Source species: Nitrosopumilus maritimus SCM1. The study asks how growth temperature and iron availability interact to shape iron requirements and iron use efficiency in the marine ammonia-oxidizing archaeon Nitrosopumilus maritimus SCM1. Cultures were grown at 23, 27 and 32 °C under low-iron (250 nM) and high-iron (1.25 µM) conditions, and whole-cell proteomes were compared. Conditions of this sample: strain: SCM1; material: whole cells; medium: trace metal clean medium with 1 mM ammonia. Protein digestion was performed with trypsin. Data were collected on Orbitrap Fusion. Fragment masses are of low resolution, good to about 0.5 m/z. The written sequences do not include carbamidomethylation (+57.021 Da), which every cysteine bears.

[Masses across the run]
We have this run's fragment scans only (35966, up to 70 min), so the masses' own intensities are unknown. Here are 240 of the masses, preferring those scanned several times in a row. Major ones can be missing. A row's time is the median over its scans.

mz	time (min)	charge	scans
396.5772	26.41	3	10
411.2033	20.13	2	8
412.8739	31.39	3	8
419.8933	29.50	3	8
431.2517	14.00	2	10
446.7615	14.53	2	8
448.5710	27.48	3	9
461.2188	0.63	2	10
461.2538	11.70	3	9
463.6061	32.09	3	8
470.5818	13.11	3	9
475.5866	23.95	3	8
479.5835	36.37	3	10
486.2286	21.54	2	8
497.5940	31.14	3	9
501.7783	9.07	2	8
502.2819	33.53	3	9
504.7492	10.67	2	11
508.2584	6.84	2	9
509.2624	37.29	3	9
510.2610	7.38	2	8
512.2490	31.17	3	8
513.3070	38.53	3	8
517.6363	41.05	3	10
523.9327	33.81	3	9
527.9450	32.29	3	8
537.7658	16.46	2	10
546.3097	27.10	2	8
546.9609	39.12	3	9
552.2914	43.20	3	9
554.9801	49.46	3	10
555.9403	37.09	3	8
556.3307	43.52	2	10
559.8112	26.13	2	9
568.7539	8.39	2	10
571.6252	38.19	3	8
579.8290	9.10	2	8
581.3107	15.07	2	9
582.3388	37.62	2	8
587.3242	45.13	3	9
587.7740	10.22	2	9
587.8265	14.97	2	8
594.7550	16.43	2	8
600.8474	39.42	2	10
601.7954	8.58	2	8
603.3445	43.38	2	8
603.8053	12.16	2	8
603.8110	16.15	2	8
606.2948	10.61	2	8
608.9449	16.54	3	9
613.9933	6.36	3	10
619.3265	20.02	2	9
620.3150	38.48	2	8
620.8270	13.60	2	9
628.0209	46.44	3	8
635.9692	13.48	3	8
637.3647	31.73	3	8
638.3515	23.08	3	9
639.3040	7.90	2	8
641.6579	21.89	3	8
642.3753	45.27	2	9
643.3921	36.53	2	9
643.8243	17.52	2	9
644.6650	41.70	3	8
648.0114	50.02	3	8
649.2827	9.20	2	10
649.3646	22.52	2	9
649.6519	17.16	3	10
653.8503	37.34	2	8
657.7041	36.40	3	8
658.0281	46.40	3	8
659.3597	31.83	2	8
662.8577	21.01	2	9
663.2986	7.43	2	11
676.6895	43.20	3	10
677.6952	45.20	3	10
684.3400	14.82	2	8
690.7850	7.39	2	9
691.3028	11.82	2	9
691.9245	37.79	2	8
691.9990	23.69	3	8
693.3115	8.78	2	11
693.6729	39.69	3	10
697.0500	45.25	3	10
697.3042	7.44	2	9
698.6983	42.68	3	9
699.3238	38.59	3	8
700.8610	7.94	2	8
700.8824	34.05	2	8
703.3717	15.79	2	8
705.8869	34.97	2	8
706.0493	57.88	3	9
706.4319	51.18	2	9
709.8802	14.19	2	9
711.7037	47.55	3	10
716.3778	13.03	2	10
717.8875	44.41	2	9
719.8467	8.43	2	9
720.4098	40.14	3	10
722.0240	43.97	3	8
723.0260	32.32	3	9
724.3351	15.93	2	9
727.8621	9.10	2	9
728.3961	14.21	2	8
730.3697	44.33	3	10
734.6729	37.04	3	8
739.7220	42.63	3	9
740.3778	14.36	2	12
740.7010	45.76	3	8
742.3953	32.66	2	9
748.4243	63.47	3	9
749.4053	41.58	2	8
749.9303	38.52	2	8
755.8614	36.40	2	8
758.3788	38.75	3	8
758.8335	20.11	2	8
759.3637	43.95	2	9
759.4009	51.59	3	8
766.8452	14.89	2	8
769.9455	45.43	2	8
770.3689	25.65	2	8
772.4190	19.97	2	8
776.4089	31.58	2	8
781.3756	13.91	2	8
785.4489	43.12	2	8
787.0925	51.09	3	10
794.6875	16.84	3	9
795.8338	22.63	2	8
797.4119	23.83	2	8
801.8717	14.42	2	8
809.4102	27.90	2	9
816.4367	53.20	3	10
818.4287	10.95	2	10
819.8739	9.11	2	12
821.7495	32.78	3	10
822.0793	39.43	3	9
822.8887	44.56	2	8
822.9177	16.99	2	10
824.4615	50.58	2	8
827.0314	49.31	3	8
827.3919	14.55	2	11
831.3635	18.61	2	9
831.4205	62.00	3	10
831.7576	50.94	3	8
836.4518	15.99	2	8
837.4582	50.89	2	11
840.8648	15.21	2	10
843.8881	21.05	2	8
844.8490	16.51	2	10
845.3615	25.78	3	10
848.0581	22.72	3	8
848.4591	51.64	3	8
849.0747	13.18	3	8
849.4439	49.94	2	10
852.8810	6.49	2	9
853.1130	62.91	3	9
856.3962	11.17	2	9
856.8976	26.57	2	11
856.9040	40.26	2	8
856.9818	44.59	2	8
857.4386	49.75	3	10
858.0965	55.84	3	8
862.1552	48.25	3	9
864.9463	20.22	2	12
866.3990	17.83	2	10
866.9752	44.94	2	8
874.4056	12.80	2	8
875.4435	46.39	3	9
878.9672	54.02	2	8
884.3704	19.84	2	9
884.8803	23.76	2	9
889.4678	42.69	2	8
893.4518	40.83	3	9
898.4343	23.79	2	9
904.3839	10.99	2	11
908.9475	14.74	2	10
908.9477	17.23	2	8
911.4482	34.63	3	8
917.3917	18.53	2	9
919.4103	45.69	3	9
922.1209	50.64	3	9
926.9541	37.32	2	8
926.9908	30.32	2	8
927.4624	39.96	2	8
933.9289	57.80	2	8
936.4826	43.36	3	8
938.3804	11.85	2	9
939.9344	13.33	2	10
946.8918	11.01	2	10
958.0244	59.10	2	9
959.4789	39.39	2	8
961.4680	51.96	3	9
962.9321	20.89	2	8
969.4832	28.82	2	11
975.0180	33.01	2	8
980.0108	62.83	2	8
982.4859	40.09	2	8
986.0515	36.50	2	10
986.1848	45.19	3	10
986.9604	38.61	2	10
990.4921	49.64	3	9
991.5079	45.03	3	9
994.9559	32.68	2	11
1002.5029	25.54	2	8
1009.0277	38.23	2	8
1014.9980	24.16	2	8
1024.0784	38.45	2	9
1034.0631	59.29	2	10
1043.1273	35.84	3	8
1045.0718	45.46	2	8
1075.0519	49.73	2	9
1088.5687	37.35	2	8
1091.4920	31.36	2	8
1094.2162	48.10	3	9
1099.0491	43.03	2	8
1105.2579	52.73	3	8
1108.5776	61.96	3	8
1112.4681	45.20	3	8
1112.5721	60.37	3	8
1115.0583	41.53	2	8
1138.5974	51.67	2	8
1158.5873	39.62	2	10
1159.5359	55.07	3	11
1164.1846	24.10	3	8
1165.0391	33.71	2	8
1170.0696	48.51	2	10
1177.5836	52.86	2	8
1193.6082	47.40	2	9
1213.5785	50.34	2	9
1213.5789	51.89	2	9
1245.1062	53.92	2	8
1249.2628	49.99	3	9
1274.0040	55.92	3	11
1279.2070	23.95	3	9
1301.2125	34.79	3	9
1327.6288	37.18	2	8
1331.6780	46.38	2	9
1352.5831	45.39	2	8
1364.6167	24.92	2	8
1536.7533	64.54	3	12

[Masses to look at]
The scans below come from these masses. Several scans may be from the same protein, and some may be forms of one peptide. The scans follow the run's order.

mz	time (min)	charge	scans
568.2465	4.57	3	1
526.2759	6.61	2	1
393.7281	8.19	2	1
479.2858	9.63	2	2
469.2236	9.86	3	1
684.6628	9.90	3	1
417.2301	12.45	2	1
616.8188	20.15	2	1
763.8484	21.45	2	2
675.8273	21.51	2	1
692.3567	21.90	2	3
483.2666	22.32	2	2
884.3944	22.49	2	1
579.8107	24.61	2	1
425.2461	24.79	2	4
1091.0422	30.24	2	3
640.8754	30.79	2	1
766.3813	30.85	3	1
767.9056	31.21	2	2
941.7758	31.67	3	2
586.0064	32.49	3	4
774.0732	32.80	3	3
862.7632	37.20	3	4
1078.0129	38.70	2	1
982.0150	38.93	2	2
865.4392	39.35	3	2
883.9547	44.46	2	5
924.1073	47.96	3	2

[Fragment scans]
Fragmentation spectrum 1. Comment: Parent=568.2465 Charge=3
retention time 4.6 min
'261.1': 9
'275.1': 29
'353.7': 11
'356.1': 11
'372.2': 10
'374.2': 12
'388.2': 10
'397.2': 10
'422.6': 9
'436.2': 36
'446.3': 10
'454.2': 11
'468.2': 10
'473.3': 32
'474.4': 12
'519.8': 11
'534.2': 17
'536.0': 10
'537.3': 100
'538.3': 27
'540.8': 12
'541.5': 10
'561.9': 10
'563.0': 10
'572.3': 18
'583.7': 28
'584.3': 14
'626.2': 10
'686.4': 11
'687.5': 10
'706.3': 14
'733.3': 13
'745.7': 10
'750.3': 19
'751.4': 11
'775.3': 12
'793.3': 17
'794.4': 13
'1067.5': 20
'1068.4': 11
Proposed peptide: HHVM(+15.99)QGSCNVTGM(+15.99)GR [confident]
Protein: Glyceraldehyde-3-phosphate dehydrogenase (NAD(P)(+)) (Phosphorylating) (Nmar_0831, A9A5L6)
Fragment matches:
537.3,y5
436.2,y4
275.1,b2
583.7,b10²⁺
538.3,y5+i
1067.5,b9
750.3,y7
534.2,b9²⁺
793.3,b7
706.3,b6
374.2,b3
1068.4,b9+i
356.1,b3-H2O
751.4,y7+i
353.7,b6²⁺
397.2,b7²⁺
388.2,b7-H2O²⁺
468.2,b8-H2O²⁺
261.1,b4²⁺

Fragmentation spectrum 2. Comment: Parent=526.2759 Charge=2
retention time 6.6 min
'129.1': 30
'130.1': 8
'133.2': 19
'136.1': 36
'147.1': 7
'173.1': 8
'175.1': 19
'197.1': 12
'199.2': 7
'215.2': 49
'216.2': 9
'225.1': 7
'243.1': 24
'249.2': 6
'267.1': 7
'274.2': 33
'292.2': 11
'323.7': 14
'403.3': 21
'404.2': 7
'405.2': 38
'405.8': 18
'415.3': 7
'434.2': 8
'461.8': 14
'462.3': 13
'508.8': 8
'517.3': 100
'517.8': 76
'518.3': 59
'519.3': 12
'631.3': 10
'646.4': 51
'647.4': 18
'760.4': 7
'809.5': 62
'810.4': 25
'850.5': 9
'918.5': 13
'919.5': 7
Proposed peptide: ELYKDEVR [confident]
Protein: GMP synthase [glutamine-hydrolyzing] (guaA, A9A5Z1)
Fragment matches:
517.3,parent-H2O²⁺
809.5,y6
518.3,y4
646.4,y5
215.2,a2
405.2,y6²⁺
136.1,imm. Y
274.2,y2
810.4,y6+i
243.1,b2
403.3,y3
175.1,y1
647.4,y5+i
461.8,y7²⁺
323.7,y5²⁺
519.3,y4+i
631.3,b5-H2O
404.2,y3+i
760.4,b6-H2O
225.1,b2-H2O

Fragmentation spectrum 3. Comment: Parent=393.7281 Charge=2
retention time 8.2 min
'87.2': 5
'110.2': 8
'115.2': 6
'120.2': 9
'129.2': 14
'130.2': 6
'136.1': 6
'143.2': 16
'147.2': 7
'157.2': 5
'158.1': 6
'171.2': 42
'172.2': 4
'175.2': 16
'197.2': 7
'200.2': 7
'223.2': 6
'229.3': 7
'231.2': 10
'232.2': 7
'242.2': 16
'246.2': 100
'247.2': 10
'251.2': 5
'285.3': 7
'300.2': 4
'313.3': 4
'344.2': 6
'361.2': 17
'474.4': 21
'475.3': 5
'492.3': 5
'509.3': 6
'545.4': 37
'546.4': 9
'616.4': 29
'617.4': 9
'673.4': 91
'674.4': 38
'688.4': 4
Proposed peptide: LGAAIDAR [confident]
Protein: Methylisocitrate lyase (Nmar_0256, A9A324)
Fragment matches:
246.2,y2
673.4,y7
171.2,b2
674.4,y7+i
545.4,y5
616.4,y6
474.4,y4
361.2,y3
143.2,a2
175.2,y1
242.2,b3
546.4,y5+i
617.4,y6+i
285.3,a4
344.2,y3-NH3
158.1,y1-NH3
475.3,y4+i
157.2,y1-H2O
313.3,b4

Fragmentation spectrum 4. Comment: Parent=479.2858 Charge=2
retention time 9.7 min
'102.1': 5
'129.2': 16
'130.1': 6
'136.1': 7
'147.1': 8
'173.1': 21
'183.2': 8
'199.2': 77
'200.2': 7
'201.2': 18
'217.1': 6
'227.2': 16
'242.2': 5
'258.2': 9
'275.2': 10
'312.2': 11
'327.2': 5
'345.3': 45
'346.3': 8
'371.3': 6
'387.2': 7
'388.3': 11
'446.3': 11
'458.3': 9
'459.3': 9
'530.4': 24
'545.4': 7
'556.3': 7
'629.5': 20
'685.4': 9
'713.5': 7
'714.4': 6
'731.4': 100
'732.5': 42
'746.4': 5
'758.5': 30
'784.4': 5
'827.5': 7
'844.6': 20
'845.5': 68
Proposed peptide: IIGEVTPTK [confident]
Protein: GMP synthase [glutamine-hydrolyzing] (guaA, A9A5Z1)
Fragment matches:
731.4,y7
199.2,a2
345.3,y3
732.5,y7+i
844.6,y8
129.2,y1-H2O
227.2,b2
446.3,y4
147.1,y1
545.4,y5
827.5,y8-NH3
713.5,y7-H2O
327.2,y3-H2O

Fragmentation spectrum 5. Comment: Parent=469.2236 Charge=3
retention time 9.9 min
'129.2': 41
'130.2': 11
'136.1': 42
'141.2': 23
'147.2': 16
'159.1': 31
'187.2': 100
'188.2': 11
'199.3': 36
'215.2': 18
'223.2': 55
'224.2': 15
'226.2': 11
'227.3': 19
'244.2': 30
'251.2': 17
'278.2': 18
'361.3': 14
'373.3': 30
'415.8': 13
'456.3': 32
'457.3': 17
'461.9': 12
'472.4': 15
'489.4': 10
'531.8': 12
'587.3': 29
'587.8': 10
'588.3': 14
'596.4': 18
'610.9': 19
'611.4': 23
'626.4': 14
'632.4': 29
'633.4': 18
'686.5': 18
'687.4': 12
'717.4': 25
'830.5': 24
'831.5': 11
Proposed peptide: DVEGIEHHMNPK [confident]
Protein: Iron (Metal) dependent repressor, DtxR family (Nmar_1664, A9A1P5)
Fragment matches:
187.2,a2
129.2,y1-H2O
244.2,y2
227.3,y2-NH3
596.4,y10²⁺
215.2,b2
147.2,y1
472.4,y4-NH3
626.4,y5
531.8,y9²⁺
226.2,y2-H2O
489.4,y4

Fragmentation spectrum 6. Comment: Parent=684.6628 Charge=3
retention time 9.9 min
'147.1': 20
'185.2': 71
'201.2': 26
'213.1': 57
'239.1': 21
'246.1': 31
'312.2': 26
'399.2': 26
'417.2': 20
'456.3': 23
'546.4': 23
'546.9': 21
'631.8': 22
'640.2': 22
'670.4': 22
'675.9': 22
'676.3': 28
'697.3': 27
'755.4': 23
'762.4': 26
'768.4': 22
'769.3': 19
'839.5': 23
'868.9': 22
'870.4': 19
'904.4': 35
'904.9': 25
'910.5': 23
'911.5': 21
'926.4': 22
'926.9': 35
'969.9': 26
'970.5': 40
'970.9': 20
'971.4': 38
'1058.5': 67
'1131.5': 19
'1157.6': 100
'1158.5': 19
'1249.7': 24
Proposed peptide: LSDTIEMTEKPHHGDDVK [confident]
Protein: Glyceraldehyde-3-phosphate dehydrogenase (NAD(P)(+)) (Phosphorylating) (Nmar_0831, A9A5L6)
Fragment matches:
926.9,y16²⁺
904.4,y8
246.1,y2
697.3,y12²⁺
201.2,b2
969.9,y17²⁺
399.2,b4-H2O
631.8,y11²⁺
868.9,y15²⁺
670.4,y6
147.1,y1
417.2,b4

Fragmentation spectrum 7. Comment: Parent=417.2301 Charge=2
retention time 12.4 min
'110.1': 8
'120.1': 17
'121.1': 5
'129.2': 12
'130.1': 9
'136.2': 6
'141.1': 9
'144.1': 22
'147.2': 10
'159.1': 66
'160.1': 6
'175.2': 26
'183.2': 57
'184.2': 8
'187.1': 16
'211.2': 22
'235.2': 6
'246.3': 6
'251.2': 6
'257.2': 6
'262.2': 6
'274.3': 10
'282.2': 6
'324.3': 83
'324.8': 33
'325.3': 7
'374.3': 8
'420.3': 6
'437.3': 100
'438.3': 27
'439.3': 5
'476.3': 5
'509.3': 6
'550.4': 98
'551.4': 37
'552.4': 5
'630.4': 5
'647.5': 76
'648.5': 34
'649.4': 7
Proposed peptide: DAPLYVR [confident]
Protein: Glyceraldehyde-3-phosphate dehydrogenase (NAD(P)(+)) (Phosphorylating) (Nmar_0831, A9A5L6)
Fragment matches:
437.3,y3
550.4,y4
324.3,y5²⁺
647.5,y5
159.1,a2
551.4,y4+i
648.5,y5+i
438.3,y3+i
175.2,y1
187.1,b2
274.3,y2
420.3,y3-NH3
136.2,imm. Y
257.2,y2-NH3
630.4,y5-NH3

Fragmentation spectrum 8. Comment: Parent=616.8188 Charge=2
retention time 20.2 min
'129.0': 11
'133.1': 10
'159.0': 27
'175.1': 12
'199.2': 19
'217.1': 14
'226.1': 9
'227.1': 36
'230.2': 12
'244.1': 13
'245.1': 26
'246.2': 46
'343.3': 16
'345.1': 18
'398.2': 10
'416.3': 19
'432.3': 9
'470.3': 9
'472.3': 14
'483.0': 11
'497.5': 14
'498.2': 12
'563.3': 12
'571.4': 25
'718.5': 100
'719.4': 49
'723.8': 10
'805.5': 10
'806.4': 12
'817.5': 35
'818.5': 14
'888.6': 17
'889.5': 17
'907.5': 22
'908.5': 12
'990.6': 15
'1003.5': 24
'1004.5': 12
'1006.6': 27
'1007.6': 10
Proposed peptide: TGADAVFVEAPR [confident]
Protein: Methylisocitrate lyase (Nmar_0256, A9A324)
Fragment matches:
718.5,y6
719.4,y6+i
817.5,y7
159.0,b2
571.4,y5
1003.5,y9
416.3,b5
345.1,b4
888.6,y8
343.3,y3
818.5,y7+i
472.3,y4
175.1,y1
1004.5,y9+i
230.2,b3
398.2,b5-H2O

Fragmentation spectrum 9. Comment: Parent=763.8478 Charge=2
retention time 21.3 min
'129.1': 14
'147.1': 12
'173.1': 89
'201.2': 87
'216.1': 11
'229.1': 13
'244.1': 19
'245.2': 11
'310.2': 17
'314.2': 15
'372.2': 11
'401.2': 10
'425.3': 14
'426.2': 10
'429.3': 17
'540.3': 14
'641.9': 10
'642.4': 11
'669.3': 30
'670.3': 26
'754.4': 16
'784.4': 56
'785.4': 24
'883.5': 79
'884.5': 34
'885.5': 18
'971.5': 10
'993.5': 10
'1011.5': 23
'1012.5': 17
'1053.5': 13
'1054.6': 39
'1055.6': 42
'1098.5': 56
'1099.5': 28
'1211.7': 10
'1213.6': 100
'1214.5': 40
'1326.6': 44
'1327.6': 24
Proposed peptide: SLLDSQVDEDDYK [confident]
Protein: non-specific serine/threonine protein kinase (Nmar_1410, A9A3P4)
Fragment matches:
1213.6,y10
173.1,a2
201.2,b2
883.5,y7
1098.5,y9
784.4,y6
1326.6,y11
1214.5,y10+i
884.5,y7+i
669.3,y5
1099.5,y9+i
785.4,y6+i
1327.6,y11+i
1011.5,y8
1012.5,y8+i
429.3,b4
310.2,y2
314.2,b3
129.1,y1-H2O
540.3,y4
425.3,y3
147.1,y1
401.2,a4
993.5,y8-H2O

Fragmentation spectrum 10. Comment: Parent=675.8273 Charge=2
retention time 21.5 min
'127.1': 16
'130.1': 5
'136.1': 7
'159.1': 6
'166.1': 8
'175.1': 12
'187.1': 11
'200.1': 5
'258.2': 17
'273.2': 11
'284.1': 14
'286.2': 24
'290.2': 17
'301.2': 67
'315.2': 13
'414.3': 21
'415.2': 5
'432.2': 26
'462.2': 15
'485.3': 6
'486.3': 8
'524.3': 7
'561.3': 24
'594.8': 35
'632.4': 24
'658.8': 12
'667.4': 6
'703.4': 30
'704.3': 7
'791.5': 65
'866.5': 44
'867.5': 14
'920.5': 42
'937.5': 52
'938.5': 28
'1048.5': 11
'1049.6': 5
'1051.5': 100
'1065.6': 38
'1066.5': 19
Proposed peptide: VWQAYAAVGDDR [confident]
Protein: GMP synthase [glutamine-hydrolyzing] (guaA, A9A5Z1)
Fragment matches:
937.5,y9
866.5,y8
1065.6,y10
703.4,y7
938.5,y9+i
561.3,y5
286.2,b2
632.4,y6
414.3,b3
1066.5,y10+i
258.2,a2
290.2,y2
462.2,y4
867.5,y8+i
175.1,y1
1048.5,y10-NH3
273.2,y2-NH3
524.3,y10-H2O²⁺
704.3,y7+i
136.1,imm. Y
485.3,b4
159.1,imm. W
415.2,b3+i
1049.6,y10-NH3+i

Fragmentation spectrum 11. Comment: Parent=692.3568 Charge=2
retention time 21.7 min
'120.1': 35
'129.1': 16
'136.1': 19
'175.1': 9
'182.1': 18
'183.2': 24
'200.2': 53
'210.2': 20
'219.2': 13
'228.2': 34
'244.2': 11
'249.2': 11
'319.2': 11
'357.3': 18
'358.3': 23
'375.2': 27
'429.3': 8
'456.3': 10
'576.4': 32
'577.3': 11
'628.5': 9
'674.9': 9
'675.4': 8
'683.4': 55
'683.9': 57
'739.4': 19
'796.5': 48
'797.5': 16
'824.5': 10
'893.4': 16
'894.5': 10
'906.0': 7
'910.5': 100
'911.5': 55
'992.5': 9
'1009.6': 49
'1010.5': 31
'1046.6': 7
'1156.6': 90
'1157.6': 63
Proposed peptide: QVFVNGYGSIGSR [confident]
Protein: Glyceraldehyde-3-phosphate dehydrogenase (NAD(P)(+)) (Phosphorylating) (Nmar_0831, A9A5L6)
Fragment matches:
910.5,y9
1156.6,y11
1157.6,y11+i
911.5,y9+i
683.4,parent-H2O²⁺
200.2,a2
1009.6,y10
796.5,y8
120.1,imm. F
228.2,b2
576.4,y6
1010.5,y10+i
375.2,b3
358.3,b3-NH3
210.2,b2-H2O
739.4,y7
136.1,imm. Y
357.3,b3-H2O
893.4,y9-NH3
797.5,y8+i
577.3,y6+i
319.2,y3
244.2,y2-H2O
894.5,y9-NH3+i
175.1,y1
628.5,y12²⁺ or b6-NH3
992.5,y10-NH3

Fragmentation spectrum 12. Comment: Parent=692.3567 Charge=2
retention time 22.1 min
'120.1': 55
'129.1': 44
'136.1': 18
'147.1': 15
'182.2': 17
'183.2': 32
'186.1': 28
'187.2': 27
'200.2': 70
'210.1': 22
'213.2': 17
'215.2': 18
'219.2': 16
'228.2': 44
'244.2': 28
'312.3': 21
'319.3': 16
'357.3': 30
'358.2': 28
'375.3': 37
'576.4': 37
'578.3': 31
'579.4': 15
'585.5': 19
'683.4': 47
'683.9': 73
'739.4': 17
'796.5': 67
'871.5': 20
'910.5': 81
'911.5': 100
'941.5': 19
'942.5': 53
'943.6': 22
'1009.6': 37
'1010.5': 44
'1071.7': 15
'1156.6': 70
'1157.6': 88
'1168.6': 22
The same precursor as scan 11 and at about the same time. Shared peaks include that scan's b3, y3, y6, y7, y8, y9, y10 and y11.
Proposed peptide: QVFVNGYGSIGSR [confident]
Protein: Glyceraldehyde-3-phosphate dehydrogenase (NAD(P)(+)) (Phosphorylating) (Nmar_0831, A9A5L6)
Fragment matches:
910.5,y9
200.2,a2
1156.6,y11
796.5,y8
120.1,imm. F
683.4,parent-H2O²⁺
228.2,b2
576.4,y6
375.3,b3
1009.6,y10
357.3,b3-H2O
244.2,y2-H2O
210.1,b2-H2O
136.1,imm. Y
739.4,y7
319.3,y3

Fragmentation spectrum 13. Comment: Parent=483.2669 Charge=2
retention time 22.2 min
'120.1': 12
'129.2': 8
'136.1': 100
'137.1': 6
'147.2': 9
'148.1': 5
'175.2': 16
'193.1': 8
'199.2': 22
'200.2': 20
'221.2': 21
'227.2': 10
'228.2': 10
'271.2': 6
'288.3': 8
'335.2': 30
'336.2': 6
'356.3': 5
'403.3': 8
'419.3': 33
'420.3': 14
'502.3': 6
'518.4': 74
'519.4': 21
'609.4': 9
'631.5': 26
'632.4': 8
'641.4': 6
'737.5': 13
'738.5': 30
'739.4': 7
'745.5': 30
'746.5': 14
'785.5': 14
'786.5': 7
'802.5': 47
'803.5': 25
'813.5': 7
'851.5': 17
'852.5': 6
Proposed peptide: YGNIVMIR [confident]
Protein: GMP synthase [glutamine-hydrolyzing] (guaA, A9A5Z1)
Fragment matches:
518.4,y4
802.5,y7
419.3,y3
335.2,b3
745.5,y6
631.5,y5
803.5,y7+i
221.2,b2
519.4,y4+i
175.2,y1
746.5,y6+i
785.5,y7-NH3
632.4,y5+i
288.3,y2
193.1,a2
786.5,y7-NH3+i
271.2,y2-NH3

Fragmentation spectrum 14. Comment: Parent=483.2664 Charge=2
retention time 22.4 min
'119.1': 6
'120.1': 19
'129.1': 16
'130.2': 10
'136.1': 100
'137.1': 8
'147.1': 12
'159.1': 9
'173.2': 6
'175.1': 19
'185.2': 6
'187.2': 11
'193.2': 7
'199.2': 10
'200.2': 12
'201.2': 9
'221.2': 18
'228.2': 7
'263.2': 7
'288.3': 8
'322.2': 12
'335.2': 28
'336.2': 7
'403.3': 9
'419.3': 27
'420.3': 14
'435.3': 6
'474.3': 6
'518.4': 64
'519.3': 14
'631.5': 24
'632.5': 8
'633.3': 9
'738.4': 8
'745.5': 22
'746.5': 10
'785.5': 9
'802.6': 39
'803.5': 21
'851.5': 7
Same precursor as scan 13 and at about the same time. Shared peaks include scan 13's b3, y1, y2, y3, y4, y5, y6 and y7.
Proposed peptide: YGNIVMIR [confident]
Protein: GMP synthase [glutamine-hydrolyzing] (guaA, A9A5Z1)
Fragment matches:
518.4,y4
802.6,y7
335.2,b3
419.3,y3
631.5,y5
745.5,y6
803.5,y7+i
175.1,y1
221.2,b2
519.3,y4+i
746.5,y6+i
785.5,y7-NH3
288.3,y2
632.5,y5+i
193.2,a2
474.3,parent-H2O²⁺

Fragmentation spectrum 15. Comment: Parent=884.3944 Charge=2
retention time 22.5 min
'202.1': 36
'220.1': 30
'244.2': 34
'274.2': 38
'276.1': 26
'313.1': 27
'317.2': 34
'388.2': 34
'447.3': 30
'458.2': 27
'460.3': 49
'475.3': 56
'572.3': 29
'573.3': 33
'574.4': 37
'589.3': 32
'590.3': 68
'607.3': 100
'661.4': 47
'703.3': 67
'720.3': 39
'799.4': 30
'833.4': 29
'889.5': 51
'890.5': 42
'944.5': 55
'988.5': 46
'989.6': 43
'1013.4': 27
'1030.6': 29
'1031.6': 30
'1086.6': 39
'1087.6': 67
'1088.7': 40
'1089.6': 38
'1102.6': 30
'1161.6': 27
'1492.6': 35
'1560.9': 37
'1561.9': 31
Proposed peptide: QSNFNEINTISGENSN [probable]
Protein: ABC-3 protein (Nmar_0330, A9A442)
Fragment matches:
607.3,y6
460.3,b4-NH3
720.3,y7 or b6
574.4,b5-NH3
573.3,b5-H2O
1031.6,b9-NH3 or y10-NH3
220.1,y2
1030.6,b9-H2O or y10-H2O
833.4,b7
313.1,b3-NH3
1161.6,b10

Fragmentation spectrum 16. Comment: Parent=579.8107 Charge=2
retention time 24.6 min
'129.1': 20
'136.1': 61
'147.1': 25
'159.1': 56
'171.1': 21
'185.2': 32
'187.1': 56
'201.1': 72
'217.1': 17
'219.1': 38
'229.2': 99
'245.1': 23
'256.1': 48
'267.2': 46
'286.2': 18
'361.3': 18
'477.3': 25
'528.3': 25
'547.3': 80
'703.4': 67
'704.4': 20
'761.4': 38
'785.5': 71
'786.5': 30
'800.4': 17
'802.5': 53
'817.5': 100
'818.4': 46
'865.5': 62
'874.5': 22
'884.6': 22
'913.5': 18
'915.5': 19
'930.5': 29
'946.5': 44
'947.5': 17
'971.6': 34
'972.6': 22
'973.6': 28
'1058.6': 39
Proposed peptide: DLLNGVGESVR [confident]
Protein: GMP synthase [glutamine-hydrolyzing] (guaA, A9A5Z1)
Fragment matches:
817.5,y8
229.2,b2
547.3,y5
201.1,a2
703.4,y7
256.1,y2-H2O
818.4,y8+i
930.5,y9
704.4,y7+i
361.3,y3
913.5,y9-NH3
800.4,y8-NH3

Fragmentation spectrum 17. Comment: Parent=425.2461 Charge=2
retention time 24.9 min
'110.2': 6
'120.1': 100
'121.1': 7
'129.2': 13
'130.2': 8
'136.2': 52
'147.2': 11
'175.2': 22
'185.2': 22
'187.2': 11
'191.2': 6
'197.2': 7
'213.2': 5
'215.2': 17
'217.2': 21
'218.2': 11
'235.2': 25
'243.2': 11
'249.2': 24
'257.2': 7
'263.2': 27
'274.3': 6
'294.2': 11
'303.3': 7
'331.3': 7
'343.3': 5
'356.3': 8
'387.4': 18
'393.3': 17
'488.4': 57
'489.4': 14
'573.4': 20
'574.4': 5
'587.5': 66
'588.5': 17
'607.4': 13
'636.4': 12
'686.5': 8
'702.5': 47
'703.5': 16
Proposed peptide: FDVTLVR [confident]
Protein: Glyceraldehyde-3-phosphate dehydrogenase (NAD(P)(+)) (Phosphorylating) (Nmar_0831, A9A5L6)
Fragment matches:
587.5,y5
488.4,y4
702.5,y6
263.2,b2
235.2,a2
175.2,y1
387.4,y3
588.5,y5+i
703.5,y6+i
489.4,y4+i
294.2,y5²⁺
257.2,y2-NH3
274.3,y2

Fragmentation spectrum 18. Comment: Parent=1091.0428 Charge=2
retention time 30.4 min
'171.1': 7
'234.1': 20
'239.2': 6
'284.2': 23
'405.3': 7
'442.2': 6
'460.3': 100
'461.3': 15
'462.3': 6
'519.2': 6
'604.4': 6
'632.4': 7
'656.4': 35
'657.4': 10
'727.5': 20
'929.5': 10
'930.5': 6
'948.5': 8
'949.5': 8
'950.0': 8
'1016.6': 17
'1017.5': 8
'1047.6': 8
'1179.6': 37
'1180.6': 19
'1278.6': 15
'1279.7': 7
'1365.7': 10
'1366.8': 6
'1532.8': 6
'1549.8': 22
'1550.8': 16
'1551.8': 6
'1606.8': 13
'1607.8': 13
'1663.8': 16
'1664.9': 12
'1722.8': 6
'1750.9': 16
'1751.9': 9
Proposed peptide: GIIFSGGPSSVYSSDAPVPESK [confident]
Protein: GMP synthase [glutamine-hydrolyzing] (guaA, A9A5Z1)
Fragment matches:
460.3,y4
1179.6,y11
656.4,y6
284.2,b3
1549.8,y15
234.1,y2
727.5,y7
1180.6,y11+i
1016.6,y10
1550.8,y15+i
1663.8,y17
1750.9,y18
1278.6,y12
461.3,y4+i
1607.8,y16+i
1606.8,y16
1664.9,y17+i
1365.7,y13
657.4,y6+i
929.5,y9
1751.9,y18+i
1017.5,y10+i
632.4,b7
1279.7,y12+i
171.1,b2
1532.8,y15-NH3
604.4,a7
1366.8,y13+i
930.5,y9+i
442.2,y4-H2O

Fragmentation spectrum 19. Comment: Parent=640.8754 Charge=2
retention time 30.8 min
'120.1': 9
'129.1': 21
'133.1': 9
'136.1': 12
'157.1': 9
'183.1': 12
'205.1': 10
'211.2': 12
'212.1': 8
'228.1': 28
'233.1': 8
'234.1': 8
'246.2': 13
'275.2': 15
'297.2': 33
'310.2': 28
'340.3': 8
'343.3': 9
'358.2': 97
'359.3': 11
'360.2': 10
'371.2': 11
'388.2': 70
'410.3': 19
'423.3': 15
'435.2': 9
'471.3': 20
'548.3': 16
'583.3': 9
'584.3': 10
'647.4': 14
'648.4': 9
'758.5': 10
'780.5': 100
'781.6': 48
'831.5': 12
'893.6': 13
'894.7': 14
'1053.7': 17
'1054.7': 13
Proposed peptide: LNCLPVLIPNK [confident]
Protein: Peptidase C26 (Nmar_0661, A9A3C8)
Fragment matches:
780.5,y7
358.2,y3
388.2,b3
781.6,y7+i
228.1,b2
129.1,y1-H2O
471.3,y4
1053.7,y9
893.6,y8
1054.7,y9+i
211.2,b2-NH3
359.3,y3+i
371.2,b3-NH3
584.3,y5 or y10²⁺
340.3,y3-H2O

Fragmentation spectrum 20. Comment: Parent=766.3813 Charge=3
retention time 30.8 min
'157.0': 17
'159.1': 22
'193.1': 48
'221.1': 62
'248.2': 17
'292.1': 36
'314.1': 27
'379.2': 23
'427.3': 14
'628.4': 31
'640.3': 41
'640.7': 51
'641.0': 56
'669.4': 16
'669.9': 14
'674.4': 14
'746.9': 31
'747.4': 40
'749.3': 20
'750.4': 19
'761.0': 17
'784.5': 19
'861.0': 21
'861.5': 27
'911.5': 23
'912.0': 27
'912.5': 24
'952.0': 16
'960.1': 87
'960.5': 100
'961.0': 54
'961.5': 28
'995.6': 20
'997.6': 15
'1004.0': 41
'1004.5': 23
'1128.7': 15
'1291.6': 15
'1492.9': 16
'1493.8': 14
Proposed peptide: GYASPTDISNYMNVRPPSVTK [confident]
Protein: Iron (Metal) dependent repressor, DtxR family (Nmar_1664, A9A1P5)
Fragment matches:
960.1,y17²⁺
221.1,b2
640.7,y17³⁺
193.1,a2
292.1,b3
746.9,y13²⁺
628.4,y6
911.5,y16²⁺
379.2,b4
861.0,y15²⁺
784.5,y7
248.2,y2
1492.9,y13
669.4,y18³⁺
997.6,y9
1128.7,y10
1291.6,y11
1493.8,y13+i
674.4,b7-H2O

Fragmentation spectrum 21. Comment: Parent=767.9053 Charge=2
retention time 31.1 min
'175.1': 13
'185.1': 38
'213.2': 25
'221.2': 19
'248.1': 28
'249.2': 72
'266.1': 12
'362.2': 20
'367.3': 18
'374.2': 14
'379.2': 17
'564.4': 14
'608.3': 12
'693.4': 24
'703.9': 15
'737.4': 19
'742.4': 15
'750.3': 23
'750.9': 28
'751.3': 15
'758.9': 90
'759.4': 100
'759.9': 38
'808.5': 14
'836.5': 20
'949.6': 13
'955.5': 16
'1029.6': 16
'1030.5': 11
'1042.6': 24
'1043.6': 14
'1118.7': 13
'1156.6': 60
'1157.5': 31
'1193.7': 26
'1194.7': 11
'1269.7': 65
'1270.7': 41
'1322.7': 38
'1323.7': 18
Proposed peptide: IVEDELVEAGLYGK [confident]
Protein: GMP synthase [glutamine-hydrolyzing] (guaA, A9A5Z1)
Fragment matches:
759.4,parent-H2O²⁺
185.1,a2
1322.7,y12
1193.7,y11
213.2,b2
836.5,y8
737.4,y7
367.3,y3
1323.7,y12+i
949.6,y9
608.3,y6
1194.7,y11+i

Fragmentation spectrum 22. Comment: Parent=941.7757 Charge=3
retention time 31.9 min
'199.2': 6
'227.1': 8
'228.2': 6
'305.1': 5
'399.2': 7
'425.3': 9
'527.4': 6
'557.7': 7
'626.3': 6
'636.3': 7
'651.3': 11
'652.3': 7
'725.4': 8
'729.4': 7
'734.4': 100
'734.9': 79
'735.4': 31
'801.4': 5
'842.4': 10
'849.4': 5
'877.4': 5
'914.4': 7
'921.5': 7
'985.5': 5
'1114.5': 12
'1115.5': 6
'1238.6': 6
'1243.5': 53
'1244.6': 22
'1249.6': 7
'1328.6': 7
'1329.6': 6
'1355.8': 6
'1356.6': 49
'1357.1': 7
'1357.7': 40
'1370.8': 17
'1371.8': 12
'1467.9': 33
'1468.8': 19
Proposed peptide: AWMSHGDEAEEIPPGFQVIGHTESAK [probable]
Protein: GMP synthase [glutamine-hydrolyzing] (guaA, A9A5Z1)
Fragment matches:
734.4,y14²⁺
1243.5,b11
1356.6,b12
1467.9,y14
1244.6,b11+i
1468.8,y14+i
1370.8,y13
1371.8,y13+i
1114.5,b10
842.4,y8
725.4,y14-H2O²⁺
914.4,b8
729.4,y7
557.7,b10²⁺
1328.6,a12
1115.5,b10+i
985.5,b9
305.1,y3

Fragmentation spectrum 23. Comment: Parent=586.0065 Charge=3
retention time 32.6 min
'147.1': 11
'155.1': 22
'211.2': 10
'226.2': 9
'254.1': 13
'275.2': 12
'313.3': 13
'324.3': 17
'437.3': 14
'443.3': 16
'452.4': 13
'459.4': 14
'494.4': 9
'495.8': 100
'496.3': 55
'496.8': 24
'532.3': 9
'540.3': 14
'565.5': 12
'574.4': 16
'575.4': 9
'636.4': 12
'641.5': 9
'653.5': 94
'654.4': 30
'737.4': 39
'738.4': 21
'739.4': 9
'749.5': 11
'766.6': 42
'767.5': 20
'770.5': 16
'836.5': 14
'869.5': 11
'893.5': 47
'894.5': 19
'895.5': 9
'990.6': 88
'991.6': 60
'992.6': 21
Proposed peptide: SNKPLIIPGVYDAIGAK [confident]
Protein: Methylisocitrate lyase (Nmar_0256, A9A324)
Fragment matches:
495.8,y10²⁺
653.5,b6
990.6,y10
991.6,y10+i
893.5,y9
766.6,b7
737.4,y7
654.4,b6+i
738.4,y7+i
767.5,b7+i
894.5,y9+i
574.4,y6
459.4,y5
836.5,y8
540.3,b5
313.3,b3-NH3
275.2,y3
636.4,b6-NH3
147.1,y1
749.5,b7-NH3

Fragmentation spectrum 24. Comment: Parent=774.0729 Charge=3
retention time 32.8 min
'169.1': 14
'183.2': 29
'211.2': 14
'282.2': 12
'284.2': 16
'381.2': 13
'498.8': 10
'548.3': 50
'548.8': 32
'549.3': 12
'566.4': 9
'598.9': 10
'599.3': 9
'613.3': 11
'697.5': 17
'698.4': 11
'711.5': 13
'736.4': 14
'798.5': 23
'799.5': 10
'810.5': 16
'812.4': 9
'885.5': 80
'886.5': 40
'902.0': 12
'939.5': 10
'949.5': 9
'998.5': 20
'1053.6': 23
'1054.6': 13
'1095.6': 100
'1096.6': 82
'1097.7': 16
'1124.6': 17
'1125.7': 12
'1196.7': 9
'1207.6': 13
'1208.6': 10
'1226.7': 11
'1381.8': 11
Proposed peptide: APLVANMIEGGATPISSAQDLHK [confident]
Protein: Methylisocitrate lyase (Nmar_0256, A9A324)
Fragment matches:
1095.6,y10
1096.6,y10+i
885.5,y8
886.5,y8+i
548.8,y10²⁺
1053.6,b11
798.5,y7
998.5,y9
697.5,b7
1124.6,b12
810.5,b8
284.2,y2
169.1,b2
381.2,b4
1054.6,b11+i
711.5,y6
1207.6,b13-H2O
282.2,b3
1125.7,b12+i
1381.8,y14
613.3,b13²⁺
939.5,b9
799.5,y7+i
598.9,y11²⁺
1208.6,b13-H2O+i
1196.7,y11
812.4,y16²⁺
566.4,b6

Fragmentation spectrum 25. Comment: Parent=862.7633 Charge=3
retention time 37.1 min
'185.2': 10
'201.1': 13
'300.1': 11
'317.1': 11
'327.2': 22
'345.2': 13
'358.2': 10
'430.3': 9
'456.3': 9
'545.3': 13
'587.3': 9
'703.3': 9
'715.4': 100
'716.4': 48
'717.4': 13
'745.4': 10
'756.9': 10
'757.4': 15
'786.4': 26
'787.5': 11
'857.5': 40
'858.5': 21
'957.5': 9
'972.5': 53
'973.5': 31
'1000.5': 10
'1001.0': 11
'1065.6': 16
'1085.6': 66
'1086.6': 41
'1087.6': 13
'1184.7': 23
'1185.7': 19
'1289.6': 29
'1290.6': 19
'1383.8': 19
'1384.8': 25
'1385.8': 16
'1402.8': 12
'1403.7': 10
Proposed peptide: ISGSIESALDNSDLVIDAAPGGHGYK [confident]
Protein: Glyceraldehyde-3-phosphate dehydrogenase (NAD(P)(+)) (Phosphorylating) (Nmar_0831, A9A5L6)
Fragment matches:
715.4,y7
1085.6,y11
972.5,y10
716.4,y7+i
1086.6,y11+i
857.5,y9
1289.6,b13
786.4,y8
1384.8,b14-H2O
1184.7,y12
327.2,b4-H2O
1185.7,y12+i
1290.6,b13+i
1385.8,b14-H2O+i
201.1,b2
345.2,b4
1402.8,b14
787.5,y8+i
1000.5,y20²⁺
745.4,b8
1403.7,b14+i
358.2,y7²⁺
957.5,y19²⁺
587.3,b6

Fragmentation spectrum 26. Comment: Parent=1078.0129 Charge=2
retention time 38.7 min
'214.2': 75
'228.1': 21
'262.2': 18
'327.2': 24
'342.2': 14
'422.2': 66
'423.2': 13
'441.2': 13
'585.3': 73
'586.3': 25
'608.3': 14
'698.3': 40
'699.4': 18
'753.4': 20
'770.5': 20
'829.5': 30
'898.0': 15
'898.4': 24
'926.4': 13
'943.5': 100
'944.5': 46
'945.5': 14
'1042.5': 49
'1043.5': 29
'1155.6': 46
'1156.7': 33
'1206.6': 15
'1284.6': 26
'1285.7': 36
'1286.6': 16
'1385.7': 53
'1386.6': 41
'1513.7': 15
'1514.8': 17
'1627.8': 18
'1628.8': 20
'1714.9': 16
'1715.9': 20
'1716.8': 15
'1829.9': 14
Proposed peptide: VNLNSNQTELVNMLYCDK [confident]
Protein: Peptidase C26 (Nmar_0661, A9A3C8)
Fragment matches:
943.5,y7
214.2,b2
585.3,y4
422.2,y3
1385.7,y11
1042.5,y8
1155.6,y9
944.5,y7+i
1386.6,y11+i
698.3,y5
1156.7,y9+i
829.5,y6
1043.5,y8+i
1284.6,y10
586.3,y4+i
327.2,b3
753.4,b7-NH3
1628.8,y13+i
770.5,b7
1715.9,b15-H2O
1627.8,y13
262.2,y2
699.4,y5+i
1514.8,y12+i
1714.9,y14
1513.7,y12
1716.8,b15-H2O+i
441.2,b4
926.4,y7-NH3

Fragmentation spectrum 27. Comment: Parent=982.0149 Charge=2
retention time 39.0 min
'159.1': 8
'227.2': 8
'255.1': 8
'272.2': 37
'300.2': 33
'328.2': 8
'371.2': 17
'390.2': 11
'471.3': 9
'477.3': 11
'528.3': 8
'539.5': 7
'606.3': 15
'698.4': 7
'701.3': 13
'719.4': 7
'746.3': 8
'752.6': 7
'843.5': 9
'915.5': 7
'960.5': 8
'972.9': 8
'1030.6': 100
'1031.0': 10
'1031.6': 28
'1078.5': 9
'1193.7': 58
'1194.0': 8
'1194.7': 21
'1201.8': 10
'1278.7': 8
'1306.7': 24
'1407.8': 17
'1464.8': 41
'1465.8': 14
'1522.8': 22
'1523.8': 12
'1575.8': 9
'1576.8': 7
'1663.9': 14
Proposed peptide: WLAQGTLYPDVIESGVSK [confident]
Protein: GMP synthase [glutamine-hydrolyzing] (guaA, A9A5Z1)
Fragment matches:
1030.6,y10
1193.7,y11
1464.8,y14
272.2,a2
300.2,b2
1306.7,y12
371.2,b3
1407.8,y13
606.3,y6
1663.9,y16
1465.8,y14+i
701.3,y7-H2O
477.3,y5
390.2,y4
471.3,a4
1575.8,y15-NH3
528.3,a5
972.9,parent-H2O²⁺
539.5,b5-NH3
1576.8,y15-NH3+i
719.4,y7
752.6,b7-H2O

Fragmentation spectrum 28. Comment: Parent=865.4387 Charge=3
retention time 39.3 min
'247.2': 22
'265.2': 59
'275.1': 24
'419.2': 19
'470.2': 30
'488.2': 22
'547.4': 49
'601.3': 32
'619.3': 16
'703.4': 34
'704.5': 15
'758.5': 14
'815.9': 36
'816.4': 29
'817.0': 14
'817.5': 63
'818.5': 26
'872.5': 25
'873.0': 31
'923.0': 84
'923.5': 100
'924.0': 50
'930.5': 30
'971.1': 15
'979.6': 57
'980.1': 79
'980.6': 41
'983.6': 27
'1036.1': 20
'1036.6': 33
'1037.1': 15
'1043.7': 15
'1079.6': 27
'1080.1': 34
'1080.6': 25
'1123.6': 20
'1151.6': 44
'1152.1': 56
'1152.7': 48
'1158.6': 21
Compared with scan 16, this peptide measures about 1435.69 Da heavier. Shared peaks include that scan's y5, y7, y8 and y9.
Proposed peptide: EYGSSLLTIDNDKDLLNGVGESVR [confident]
Protein: GMP synthase [glutamine-hydrolyzing] (guaA, A9A5Z1)
Fragment matches:
923.0,y17²⁺
817.5,y8
265.2,a2
979.6,y18²⁺
547.4,y5
1151.6,y22²⁺
815.9,y15²⁺
703.4,y7
930.5,y9
1079.6,b10 or y20²⁺
818.5,y8+i
872.5,y16²⁺
275.1,b2-H2O
1158.6,y11
1036.1,y19²⁺
419.2,b4-H2O
619.3,b6-H2O
1043.7,y10
704.5,y7+i
758.5,y14²⁺

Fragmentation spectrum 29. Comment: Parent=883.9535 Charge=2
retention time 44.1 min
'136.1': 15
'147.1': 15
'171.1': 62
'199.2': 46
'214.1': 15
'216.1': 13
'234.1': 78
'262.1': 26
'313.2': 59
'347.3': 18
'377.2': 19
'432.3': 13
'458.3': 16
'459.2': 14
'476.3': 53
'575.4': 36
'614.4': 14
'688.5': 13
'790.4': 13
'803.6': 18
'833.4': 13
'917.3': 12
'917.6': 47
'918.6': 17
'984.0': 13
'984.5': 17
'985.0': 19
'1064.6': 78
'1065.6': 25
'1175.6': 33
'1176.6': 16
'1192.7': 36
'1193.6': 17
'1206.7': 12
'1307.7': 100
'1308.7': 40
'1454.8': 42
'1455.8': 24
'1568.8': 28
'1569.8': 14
Proposed peptide: VVNFDQFNDLVELSK [confident]
Protein: Methylisocitrate lyase (Nmar_0256, A9A324)
Fragment matches:
1307.7,y11
1064.6,y9
234.1,y2
171.1,a2
313.2,b3
476.3,y4
917.6,y8
199.2,b2
1454.8,y12
1308.7,y11+i
1192.7,y10
575.4,y5
1568.8,y13
1065.6,y9+i
1455.8,y12+i
347.3,y3
803.6,y7
1193.6,y10+i
918.6,y8+i
458.3,y4-H2O
147.1,y1
1569.8,y13+i
833.4,b7-NH3
432.3,a4
216.1,y2-H2O
688.5,y6

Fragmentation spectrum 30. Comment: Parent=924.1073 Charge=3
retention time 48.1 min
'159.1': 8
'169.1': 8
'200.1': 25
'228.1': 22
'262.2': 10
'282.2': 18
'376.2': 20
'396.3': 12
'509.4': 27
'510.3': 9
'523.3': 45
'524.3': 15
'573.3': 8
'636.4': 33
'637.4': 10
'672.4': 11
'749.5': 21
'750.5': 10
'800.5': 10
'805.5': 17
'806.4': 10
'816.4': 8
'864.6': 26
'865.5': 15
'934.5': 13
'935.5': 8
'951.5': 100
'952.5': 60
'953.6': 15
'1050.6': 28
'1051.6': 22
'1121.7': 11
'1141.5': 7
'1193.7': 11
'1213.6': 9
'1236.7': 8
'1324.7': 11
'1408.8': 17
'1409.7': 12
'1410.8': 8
Proposed peptide: NLPAIYQGGESTMGDDAVSDLLFNSR [confident]
Protein: Glyceraldehyde-3-phosphate dehydrogenase (NAD(P)(+)) (Phosphorylating) (Nmar_0831, A9A5L6)
Fragment matches:
951.5,y8
952.5,y8+i
523.3,y4
636.4,y5
1050.6,y9
509.4,b5
864.6,y7
200.1,a2
1051.6,y9+i
228.1,b2
749.5,y6
376.2,y3
1408.8,y13
524.3,y4+i
865.5,y7+i
934.5,y8-NH3
396.3,b4
1409.7,y13+i
672.4,b6
1121.7,y10
262.2,y2
800.5,b7
637.4,y5+i
750.5,y6+i
510.3,b5+i
1213.6,b12-H2O
935.5,y8-NH3+i
1236.7,y11
816.4,b16-H2O²⁺

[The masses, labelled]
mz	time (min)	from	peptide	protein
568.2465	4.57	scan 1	HHVM(+15.99)QGSCNVTGM(+15.99)GR	Glyceraldehyde-3-phosphate dehydrogenase (NAD(P)(+)) (Phosphorylating) (A9A5L6)
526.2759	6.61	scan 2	ELYKDEVR	guaA
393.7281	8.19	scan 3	LGAAIDAR	Methylisocitrate lyase (A9A324)
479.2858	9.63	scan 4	IIGEVTPTK	guaA
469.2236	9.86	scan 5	DVEGIEHHMNPK	Iron (Metal) dependent repressor, DtxR family (A9A1P5)
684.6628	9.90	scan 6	LSDTIEMTEKPHHGDDVK	Glyceraldehyde-3-phosphate dehydrogenase (NAD(P)(+)) (Phosphorylating) (A9A5L6)
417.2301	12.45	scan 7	DAPLYVR	Glyceraldehyde-3-phosphate dehydrogenase (NAD(P)(+)) (Phosphorylating) (A9A5L6)
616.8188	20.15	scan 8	TGADAVFVEAPR	Methylisocitrate lyase (A9A324)
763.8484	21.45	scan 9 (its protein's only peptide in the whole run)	SLLDSQVDEDDYK	non-specific serine/threonine protein kinase (A9A3P4) (rests on one peptide)
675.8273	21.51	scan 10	VWQAYAAVGDDR	guaA
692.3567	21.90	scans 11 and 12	QVFVNGYGSIGSR	Glyceraldehyde-3-phosphate dehydrogenase (NAD(P)(+)) (Phosphorylating) (A9A5L6)
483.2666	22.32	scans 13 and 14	YGNIVMIR	guaA
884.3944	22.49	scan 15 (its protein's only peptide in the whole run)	QSNFNEINTISGENSN	ABC-3 protein (A9A442) (rests on one peptide)
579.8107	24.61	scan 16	DLLNGVGESVR	guaA
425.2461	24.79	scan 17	FDVTLVR	Glyceraldehyde-3-phosphate dehydrogenase (NAD(P)(+)) (Phosphorylating) (A9A5L6)
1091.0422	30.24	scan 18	GIIFSGGPSSVYSSDAPVPESK	guaA
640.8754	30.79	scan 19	LNCLPVLIPNK	Peptidase C26 (A9A3C8)
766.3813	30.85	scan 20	GYASPTDISNYMNVRPPSVTK	Iron (Metal) dependent repressor, DtxR family (A9A1P5)
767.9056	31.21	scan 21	IVEDELVEAGLYGK	guaA
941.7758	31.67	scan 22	AWMSHGDEAEEIPPGFQVIGHTESAK	guaA
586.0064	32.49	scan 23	SNKPLIIPGVYDAIGAK	Methylisocitrate lyase (A9A324)
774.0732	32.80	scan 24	APLVANMIEGGATPISSAQDLHK	Methylisocitrate lyase (A9A324)
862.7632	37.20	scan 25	ISGSIESALDNSDLVIDAAPGGHGYK	Glyceraldehyde-3-phosphate dehydrogenase (NAD(P)(+)) (Phosphorylating) (A9A5L6)
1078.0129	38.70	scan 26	VNLNSNQTELVNMLYCDK	Peptidase C26 (A9A3C8)
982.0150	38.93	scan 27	WLAQGTLYPDVIESGVSK	guaA
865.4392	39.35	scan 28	EYGSSLLTIDNDKDLLNGVGESVR	guaA
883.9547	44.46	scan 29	VVNFDQFNDLVELSK	Methylisocitrate lyase (A9A324)
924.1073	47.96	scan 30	NLPAIYQGGESTMGDDAVSDLLFNSR	Glyceraldehyde-3-phosphate dehydrogenase (NAD(P)(+)) (Phosphorylating) (A9A5L6)

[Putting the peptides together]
- Scans 1, 6, 7, 11, 12, 17, 25 and 30: 7 peptides of Glyceraldehyde-3-phosphate dehydrogenase (NAD(P)(+)) (Phosphorylating) (Nmar_0831, A9A5L6). These scans cover residues 3-15, 65-90, 100-125, 135-149, 165-171, 183-200 and 206-212 of its 350 residues.
- Scans 2, 4, 10, 13, 14, 16, 18, 21, 22, 27 and 28: 10 peptides of GMP synthase [glutamine-hydrolyzing] (guaA, A9A5Z1). These scans cover residues 47-68, 100-149, 314-331, 360-367, 394-402, 412-437 and 448-455 of its 507 residues.
- Scans 3, 8, 23, 24 and 29: 5 peptides of Methylisocitrate lyase (Nmar_0256, A9A324). These scans cover residues 10-26, 134-141, 173-184, 198-220 and 260-274 of its 288 residues.
- Scans 5 and 20: 2 peptides of Iron (Metal) dependent repressor, DtxR family (Nmar_1664, A9A1P5). These scans cover residues 49-69 and 125-136 of its 163 residues.
- Scans 19 and 26: 2 peptides of Peptidase C26 (Nmar_0661, A9A3C8). These scans cover residues 35-45 and 193-210 of its 212 residues.